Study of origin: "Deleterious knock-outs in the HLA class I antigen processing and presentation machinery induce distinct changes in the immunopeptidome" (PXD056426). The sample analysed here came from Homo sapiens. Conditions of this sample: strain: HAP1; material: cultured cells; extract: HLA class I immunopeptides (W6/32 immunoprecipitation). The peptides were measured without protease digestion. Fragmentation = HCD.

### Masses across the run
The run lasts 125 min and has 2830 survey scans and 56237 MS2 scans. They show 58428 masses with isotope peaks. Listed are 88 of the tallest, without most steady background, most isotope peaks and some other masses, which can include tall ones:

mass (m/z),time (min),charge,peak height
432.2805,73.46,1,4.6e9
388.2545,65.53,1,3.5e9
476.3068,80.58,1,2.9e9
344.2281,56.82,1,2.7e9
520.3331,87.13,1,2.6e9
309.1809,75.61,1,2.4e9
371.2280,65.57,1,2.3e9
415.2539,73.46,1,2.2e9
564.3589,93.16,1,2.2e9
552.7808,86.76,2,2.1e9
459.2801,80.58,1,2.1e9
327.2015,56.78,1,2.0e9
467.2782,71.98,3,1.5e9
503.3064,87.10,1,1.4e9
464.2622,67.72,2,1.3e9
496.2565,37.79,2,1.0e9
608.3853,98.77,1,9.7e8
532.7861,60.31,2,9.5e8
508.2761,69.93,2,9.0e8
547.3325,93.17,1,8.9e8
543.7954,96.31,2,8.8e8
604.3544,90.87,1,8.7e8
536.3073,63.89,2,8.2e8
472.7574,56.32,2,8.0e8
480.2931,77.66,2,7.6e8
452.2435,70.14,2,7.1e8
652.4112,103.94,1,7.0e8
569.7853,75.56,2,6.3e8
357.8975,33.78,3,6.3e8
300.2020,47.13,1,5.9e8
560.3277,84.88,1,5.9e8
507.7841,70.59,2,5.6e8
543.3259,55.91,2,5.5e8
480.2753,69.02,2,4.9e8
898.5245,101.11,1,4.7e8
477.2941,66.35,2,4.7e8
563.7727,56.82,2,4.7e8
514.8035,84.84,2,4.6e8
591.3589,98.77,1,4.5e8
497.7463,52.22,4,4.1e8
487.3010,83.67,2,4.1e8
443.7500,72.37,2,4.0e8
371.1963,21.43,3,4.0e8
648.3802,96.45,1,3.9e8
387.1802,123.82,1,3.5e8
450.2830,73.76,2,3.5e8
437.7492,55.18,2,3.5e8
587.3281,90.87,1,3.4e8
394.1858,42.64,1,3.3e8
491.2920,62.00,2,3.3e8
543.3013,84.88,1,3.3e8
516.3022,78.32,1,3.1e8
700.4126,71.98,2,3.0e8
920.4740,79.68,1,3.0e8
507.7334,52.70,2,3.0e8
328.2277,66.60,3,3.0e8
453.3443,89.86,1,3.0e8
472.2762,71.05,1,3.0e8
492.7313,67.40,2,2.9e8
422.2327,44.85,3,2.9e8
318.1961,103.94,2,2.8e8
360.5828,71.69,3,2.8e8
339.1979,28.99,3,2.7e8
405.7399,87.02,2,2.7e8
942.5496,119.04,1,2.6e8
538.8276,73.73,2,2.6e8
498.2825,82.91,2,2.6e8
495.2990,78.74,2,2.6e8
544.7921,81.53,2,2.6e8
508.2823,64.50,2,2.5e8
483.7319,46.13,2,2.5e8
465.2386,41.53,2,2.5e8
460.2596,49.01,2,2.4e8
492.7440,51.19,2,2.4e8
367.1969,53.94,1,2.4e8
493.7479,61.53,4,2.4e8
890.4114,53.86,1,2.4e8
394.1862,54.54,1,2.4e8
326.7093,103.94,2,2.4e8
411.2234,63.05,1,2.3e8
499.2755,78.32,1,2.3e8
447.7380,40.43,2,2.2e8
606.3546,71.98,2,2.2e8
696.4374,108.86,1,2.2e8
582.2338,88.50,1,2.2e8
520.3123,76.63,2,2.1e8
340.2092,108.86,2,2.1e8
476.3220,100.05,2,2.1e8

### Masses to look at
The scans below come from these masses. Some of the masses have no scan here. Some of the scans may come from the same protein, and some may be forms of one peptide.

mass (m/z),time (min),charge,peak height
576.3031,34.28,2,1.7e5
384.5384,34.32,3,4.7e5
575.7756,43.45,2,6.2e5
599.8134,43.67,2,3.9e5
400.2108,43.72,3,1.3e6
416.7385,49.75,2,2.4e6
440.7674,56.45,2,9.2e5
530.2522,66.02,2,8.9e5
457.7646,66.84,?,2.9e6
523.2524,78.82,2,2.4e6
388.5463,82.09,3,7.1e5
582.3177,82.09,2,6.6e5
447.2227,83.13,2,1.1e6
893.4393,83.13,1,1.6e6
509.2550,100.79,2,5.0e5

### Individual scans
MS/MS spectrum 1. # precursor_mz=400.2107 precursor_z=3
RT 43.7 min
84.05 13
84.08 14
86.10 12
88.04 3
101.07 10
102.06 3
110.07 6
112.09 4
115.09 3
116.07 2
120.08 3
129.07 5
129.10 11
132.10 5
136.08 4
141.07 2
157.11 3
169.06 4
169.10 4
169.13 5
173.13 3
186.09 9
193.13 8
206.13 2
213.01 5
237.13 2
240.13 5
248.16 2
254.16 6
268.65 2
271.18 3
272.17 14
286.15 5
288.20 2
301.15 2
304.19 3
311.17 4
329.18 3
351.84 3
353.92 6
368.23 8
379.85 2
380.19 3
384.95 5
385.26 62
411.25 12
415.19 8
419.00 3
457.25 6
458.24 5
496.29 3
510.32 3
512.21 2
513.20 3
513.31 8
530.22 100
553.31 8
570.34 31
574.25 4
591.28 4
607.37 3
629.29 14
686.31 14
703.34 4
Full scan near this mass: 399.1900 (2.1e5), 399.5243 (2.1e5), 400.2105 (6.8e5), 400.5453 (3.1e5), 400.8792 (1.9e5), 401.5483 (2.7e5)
Interpretation: REEDVGQPRL 0.99
Source protein: Diphosphomevalonate decarboxylase (MVD, P53602)
Fragment ions:
84.05 immonium E-H2O
86.10 immonium L/I
88.04 immonium D
101.07 immonium Q
102.06 immonium E
112.09 immonium R-NH3
132.10 y1
186.09 internal-GQ
193.13 y3(2+)
254.16 internal-PR
271.18 y2-NH3
286.15 b2
288.20 y2
368.23 y3-NH3
385.26 y3
415.19 b3
496.29 y4-NH3
512.21 b4-H2O
513.20 b4-NH3
513.31 y4
530.22 b4
553.31 y5-NH3
570.34 y5
629.29 b5
686.31 b6

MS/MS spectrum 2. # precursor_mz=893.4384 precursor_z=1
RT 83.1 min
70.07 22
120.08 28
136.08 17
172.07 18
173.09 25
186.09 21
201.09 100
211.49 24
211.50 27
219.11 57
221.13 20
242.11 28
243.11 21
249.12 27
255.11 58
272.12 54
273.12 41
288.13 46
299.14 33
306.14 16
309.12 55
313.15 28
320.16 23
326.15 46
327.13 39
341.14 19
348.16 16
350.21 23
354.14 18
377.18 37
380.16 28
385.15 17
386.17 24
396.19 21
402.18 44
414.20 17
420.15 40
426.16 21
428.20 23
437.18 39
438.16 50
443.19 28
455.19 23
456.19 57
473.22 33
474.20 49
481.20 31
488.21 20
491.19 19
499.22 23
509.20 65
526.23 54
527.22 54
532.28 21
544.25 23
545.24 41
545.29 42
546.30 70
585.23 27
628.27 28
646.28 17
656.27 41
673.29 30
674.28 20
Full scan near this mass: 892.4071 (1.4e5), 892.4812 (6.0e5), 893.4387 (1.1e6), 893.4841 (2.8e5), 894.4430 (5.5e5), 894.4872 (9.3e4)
Interpretation: AEANGTFAL 0.99
Source protein: Serpin B6 (SERPINB6, P35237)
Fragment ions:
120.08 immonium F
173.09 a2
201.09 b2
243.11 internal-ANG
255.11 internal-NGT-H2O
272.12 b3
273.12 internal-NGT
288.13 internal-GTF-H2O
306.14 internal-GTF
320.16 internal-TFA
350.21 y3
377.18 internal-GTFA
386.17 b4
426.16 b5-NH3
443.19 b5
526.23 b6-H2O
527.22 b6-NH3
544.25 b6
673.29 b7-H2O
674.28 b7-NH3

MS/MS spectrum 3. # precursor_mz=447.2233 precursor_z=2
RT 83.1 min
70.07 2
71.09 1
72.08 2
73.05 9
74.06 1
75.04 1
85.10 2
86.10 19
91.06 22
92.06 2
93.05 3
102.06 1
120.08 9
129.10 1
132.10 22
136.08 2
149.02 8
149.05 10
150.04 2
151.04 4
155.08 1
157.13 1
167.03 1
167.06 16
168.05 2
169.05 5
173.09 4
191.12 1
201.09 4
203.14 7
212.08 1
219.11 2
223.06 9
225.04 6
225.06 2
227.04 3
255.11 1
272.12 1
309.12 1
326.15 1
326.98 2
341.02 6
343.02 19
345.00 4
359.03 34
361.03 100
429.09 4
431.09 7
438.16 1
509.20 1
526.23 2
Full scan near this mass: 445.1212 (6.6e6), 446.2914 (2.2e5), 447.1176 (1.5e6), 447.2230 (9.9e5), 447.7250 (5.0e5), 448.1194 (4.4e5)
Interpretation: AEANGTFAL 0.98
Source protein: Serpin B6 (SERPINB6, P35237)
Fragment ions:
74.06 immonium T
86.10 immonium L/I
102.06 immonium E
120.08 immonium F
132.10 y1
173.09 a2
201.09 b2
203.14 y2
272.12 b3
526.23 b6-H2O

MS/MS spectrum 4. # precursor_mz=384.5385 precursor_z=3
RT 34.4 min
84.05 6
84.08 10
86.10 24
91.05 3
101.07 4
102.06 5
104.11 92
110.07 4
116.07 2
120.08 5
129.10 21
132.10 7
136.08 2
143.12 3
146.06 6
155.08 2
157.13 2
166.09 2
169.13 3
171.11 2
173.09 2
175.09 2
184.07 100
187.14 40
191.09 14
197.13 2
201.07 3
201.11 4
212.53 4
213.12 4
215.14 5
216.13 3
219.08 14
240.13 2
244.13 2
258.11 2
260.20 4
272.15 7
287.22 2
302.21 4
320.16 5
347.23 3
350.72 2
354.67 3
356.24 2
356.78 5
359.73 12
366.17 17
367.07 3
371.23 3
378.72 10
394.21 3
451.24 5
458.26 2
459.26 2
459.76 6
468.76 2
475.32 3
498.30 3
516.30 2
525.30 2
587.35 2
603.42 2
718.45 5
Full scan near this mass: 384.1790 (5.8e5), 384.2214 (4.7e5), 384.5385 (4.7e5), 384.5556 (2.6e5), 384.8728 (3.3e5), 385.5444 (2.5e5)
Interpretation: KEISEAM[Oxidation]KSL 0.90
Source protein: Kinetochore-associated protein NSL1 homolog (NSL1, Q96IY1)
Fragment ions:
84.05 immonium E-H2O
84.08 immonium K-NH3
86.10 immonium L/I
102.06 immonium E
132.10 y1
240.13 b2-H2O
347.23 y3
371.23 b3
458.26 b4

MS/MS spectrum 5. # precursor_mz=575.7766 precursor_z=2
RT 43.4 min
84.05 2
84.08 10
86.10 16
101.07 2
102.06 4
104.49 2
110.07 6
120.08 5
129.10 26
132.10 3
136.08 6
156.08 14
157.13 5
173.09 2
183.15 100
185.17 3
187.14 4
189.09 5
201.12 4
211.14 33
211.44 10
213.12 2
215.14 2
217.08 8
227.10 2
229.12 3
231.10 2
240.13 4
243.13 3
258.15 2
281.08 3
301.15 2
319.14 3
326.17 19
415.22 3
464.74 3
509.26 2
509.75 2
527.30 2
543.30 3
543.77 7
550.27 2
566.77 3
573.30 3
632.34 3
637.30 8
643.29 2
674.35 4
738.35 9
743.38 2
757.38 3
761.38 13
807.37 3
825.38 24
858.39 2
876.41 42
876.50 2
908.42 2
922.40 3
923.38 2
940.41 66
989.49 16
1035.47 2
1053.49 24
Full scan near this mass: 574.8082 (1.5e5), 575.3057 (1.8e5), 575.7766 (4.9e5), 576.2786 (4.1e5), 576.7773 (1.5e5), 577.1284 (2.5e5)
Interpretation: PLDSTSRIM[Oxidation]D 0.99
Source protein: ATP synthase F(1) complex subunit beta, mitochondrial (ATP5F1B, P06576)
Fragment ions:
86.10 immonium L/I
183.15 a2
189.09 internal-ST
201.12 internal-LD-CO
211.14 b2
217.08 y2-CH4SO
229.12 internal-LD
281.08 y2
326.17 b3
509.26 b9(2+)
550.27 y4
566.77 precursor-H2O(2+)
573.30 y5-CH4SO
637.30 y5
674.35 y6-CH4SO
738.35 y6
757.38 b7
761.38 y7-CH4SO
807.37 y7-H2O
825.38 y7
876.41 y8-CH4SO
922.40 y8-H2O
923.38 y8-NH3
940.41 y8
989.49 y9-CH4SO
1035.47 y9-H2O
1053.49 y9

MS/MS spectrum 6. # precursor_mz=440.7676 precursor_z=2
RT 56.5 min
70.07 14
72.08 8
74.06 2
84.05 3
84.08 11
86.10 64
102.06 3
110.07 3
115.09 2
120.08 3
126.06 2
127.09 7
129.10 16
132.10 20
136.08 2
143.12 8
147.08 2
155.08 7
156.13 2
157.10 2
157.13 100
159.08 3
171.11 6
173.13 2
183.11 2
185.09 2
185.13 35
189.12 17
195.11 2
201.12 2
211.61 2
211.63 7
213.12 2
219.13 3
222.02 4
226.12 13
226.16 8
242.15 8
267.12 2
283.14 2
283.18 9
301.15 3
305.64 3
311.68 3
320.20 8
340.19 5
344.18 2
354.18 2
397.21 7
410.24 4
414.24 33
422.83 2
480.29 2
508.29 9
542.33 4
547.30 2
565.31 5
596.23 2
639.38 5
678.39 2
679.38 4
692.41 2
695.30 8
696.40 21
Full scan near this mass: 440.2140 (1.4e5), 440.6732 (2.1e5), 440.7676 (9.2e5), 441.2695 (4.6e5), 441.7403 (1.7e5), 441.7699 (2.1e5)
Interpretation: ALGPKPQGL 0.99
Source protein: Histone-lysine N-methyltransferase 2D (KMT2D, O14686)
Fragment ions:
70.07 immonium P
84.05 immonium Q-NH3
84.08 immonium K-NH3
86.10 immonium L/I
127.09 internal-GP-CO
132.10 y1
155.08 internal-GP
157.13 a2
171.11 y2-H2O
185.13 b2
189.12 y2
226.12 internal-PQ
226.16 internal-PK
242.15 b3
283.14 internal-PQG
283.18 internal-GPK
311.68 y6-NH3(2+)
320.20 y6(2+)
340.19 y7-NH3(2+)
397.21 y4-NH3
414.24 y4
508.29 internal-PKPQG
542.33 y5
639.38 y6
679.38 y7-NH3
692.41 b7
696.40 y7

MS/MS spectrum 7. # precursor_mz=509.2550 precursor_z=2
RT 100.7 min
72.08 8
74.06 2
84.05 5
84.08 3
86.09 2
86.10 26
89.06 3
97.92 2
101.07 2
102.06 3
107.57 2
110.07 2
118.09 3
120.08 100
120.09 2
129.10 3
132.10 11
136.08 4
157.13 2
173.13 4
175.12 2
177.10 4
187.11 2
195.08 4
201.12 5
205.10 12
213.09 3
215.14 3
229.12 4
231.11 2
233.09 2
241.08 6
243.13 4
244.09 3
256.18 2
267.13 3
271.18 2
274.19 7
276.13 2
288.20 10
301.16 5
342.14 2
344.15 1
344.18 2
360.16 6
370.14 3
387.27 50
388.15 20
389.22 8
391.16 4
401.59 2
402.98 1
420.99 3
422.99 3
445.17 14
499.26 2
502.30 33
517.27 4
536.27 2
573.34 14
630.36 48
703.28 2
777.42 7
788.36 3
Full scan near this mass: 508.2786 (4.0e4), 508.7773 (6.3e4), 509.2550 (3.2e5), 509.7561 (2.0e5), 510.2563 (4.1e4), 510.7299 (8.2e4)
Interpretation: [Gln->pyro-Glu]-QEFGADVRL 0.99
Source protein: Bromodomain-containing protein 4 (BRD4, O60885)
Fragment ions:
72.08 immonium V
84.05 a1
86.10 immonium L/I
101.07 immonium Q
102.06 immonium E
120.08 immonium F
132.10 y1
177.10 internal-FG-CO
205.10 internal-FG
213.09 a2
241.08 b2
244.09 internal-GAD
256.18 internal-VR
271.18 y2-NH3
276.13 internal-FGA
288.20 y2
360.16 a3
370.14 b3-H2O
387.27 y3
388.15 b3
389.22 y7(2+)
391.16 internal-FGAD
445.17 b4
502.30 y4
573.34 y5
630.36 y6
777.42 y7

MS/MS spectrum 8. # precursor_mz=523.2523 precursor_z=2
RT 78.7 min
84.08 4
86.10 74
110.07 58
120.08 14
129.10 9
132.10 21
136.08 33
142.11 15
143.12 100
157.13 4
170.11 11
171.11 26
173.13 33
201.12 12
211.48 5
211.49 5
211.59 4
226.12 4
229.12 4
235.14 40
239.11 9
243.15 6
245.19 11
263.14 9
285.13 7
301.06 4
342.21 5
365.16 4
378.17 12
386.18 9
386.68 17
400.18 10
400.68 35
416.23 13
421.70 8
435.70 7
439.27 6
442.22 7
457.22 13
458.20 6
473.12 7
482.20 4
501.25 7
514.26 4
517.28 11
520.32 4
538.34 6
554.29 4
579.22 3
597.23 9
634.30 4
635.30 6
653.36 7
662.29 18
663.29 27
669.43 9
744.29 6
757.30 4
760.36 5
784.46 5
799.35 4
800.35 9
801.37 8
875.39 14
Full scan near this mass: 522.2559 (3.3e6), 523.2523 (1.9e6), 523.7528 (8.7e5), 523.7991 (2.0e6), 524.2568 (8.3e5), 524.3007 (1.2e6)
Interpretation: GLDNETHFL 0.99
Source protein: Protein furry homolog-like (FRYL, O94915)
Fragment ions:
86.10 immonium L/I
110.07 immonium H
120.08 immonium F
132.10 y1
143.12 a2
171.11 b2
201.12 internal-LD-CO
229.12 internal-LD
239.11 internal-TH
285.13 internal-HF
386.18 internal-THF
400.18 b4
416.23 y3
482.20 internal-NETH
517.28 y4
760.36 y6
875.39 y7

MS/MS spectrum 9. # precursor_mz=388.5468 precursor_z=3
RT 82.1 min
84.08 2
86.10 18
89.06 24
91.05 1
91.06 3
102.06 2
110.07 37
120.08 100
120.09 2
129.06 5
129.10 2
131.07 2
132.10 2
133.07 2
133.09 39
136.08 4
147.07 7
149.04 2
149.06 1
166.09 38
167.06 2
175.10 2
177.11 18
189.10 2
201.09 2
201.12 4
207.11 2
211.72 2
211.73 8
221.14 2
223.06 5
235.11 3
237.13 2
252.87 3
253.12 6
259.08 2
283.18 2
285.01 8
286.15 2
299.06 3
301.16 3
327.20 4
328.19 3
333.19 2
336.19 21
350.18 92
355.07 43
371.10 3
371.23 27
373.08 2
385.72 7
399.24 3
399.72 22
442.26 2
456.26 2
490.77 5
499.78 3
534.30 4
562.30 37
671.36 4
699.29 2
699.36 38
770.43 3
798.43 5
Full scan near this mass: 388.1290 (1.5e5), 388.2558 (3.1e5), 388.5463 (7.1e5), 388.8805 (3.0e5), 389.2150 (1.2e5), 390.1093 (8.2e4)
Interpretation: RELYHVISF 0.99
Source protein: DNA-directed RNA polymerase II subunit RPB1 (POLR2A, P24928)
Fragment ions:
86.10 immonium L/I
102.06 immonium E
110.07 immonium H
120.08 immonium F
136.08 immonium Y
166.09 y1
201.12 internal-IS
235.11 y2-H2O
237.13 internal-HV
253.12 y2
286.15 b2
350.18 b5(2+)
399.24 b3
399.72 b6(2+)
456.26 b7(2+)
490.77 b8-H2O(2+)
499.78 b8(2+)
534.30 a4
562.30 b4
671.36 a5
699.36 b5
770.43 a6
798.43 b6

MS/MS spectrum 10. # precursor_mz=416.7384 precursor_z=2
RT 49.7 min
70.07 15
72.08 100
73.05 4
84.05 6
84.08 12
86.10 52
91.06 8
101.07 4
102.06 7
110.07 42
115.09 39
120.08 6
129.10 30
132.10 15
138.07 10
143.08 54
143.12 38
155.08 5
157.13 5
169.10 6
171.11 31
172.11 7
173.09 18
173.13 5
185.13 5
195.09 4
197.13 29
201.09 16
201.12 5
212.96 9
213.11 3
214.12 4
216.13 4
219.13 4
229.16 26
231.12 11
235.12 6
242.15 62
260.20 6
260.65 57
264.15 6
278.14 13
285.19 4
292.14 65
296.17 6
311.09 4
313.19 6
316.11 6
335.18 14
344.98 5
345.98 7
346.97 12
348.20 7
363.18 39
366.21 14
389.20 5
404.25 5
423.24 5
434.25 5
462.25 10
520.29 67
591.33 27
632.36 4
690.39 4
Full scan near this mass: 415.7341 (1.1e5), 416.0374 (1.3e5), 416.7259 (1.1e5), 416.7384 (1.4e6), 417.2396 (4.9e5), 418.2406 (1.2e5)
Interpretation: AAVAPGHPL 0.99
Source protein: Choline/ethanolamine transporter FLVCR1 (FLVCR1, Q9Y5Y0)
Fragment ions:
70.07 immonium P
72.08 immonium V
86.10 immonium L/I
110.07 immonium H
115.09 a2
132.10 y1
143.08 b2
143.12 internal-AV-CO
155.08 internal-PG
169.10 internal-AP
171.11 internal-AV
195.09 internal-GH
229.16 y2
235.12 internal-HP
242.15 b3
260.65 y5(2+)
285.19 a4
292.14 internal-PGH
296.17 y6(2+)
313.19 b4
348.20 y3-H2O
363.18 internal-APGH
366.21 y3
389.20 internal-PGHP
423.24 y4
520.29 y5
591.33 y6
690.39 y7

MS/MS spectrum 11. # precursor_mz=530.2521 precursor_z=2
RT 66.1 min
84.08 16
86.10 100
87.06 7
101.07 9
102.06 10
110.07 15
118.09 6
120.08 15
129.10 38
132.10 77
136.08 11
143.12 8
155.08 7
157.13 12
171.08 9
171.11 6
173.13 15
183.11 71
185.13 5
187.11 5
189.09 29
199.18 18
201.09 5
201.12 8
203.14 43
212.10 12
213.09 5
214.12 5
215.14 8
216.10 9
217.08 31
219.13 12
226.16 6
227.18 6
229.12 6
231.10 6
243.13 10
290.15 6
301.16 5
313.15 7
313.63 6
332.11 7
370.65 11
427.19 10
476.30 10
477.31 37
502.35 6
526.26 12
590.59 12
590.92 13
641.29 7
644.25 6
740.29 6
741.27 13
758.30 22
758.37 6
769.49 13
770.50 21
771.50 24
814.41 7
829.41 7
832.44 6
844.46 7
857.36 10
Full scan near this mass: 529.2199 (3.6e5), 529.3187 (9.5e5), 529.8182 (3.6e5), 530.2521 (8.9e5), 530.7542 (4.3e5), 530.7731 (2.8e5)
Interpretation: SEDPNTNVAL 0.99
Source protein: Basic helix-loop-helix domain-containing protein USF3 (USF3, Q68DE3)
Fragment ions:
86.10 immonium L/I
87.06 immonium N
102.06 immonium E
132.10 y1
185.13 y2-H2O
189.09 a2
203.14 y2
217.08 b2
313.15 internal-PNT
332.11 b3
427.19 internal-PNTN
526.26 internal-PNTNV
644.25 b6
740.29 b7-H2O
741.27 b7-NH3
758.30 b7
857.36 b8

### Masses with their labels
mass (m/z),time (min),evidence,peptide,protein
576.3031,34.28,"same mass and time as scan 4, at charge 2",KEISEAM[Oxidation]KSL,NSL1
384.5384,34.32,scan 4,KEISEAM[Oxidation]KSL,NSL1
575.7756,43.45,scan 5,PLDSTSRIM[Oxidation]D,ATP5F1B
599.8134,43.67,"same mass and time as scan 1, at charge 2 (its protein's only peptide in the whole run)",REEDVGQPRL,MVD (rests on one peptide)
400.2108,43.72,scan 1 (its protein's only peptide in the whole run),REEDVGQPRL,MVD (rests on one peptide)
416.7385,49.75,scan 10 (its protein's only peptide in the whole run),AAVAPGHPL,FLVCR1 (rests on one peptide)
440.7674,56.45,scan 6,ALGPKPQGL,KMT2D
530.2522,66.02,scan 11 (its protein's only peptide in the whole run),SEDPNTNVAL,USF3 (rests on one peptide)
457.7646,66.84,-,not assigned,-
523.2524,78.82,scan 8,GLDNETHFL,FRYL
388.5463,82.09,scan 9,RELYHVISF,POLR2A
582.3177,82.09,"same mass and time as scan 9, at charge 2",RELYHVISF,POLR2A
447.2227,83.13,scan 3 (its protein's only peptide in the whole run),AEANGTFAL,SERPINB6 (rests on one peptide)
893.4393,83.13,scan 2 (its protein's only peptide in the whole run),AEANGTFAL,SERPINB6 (rests on one peptide)
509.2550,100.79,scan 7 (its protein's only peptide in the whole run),[Gln->pyro-Glu]-QEFGADVRL,BRD4 (rests on one peptide)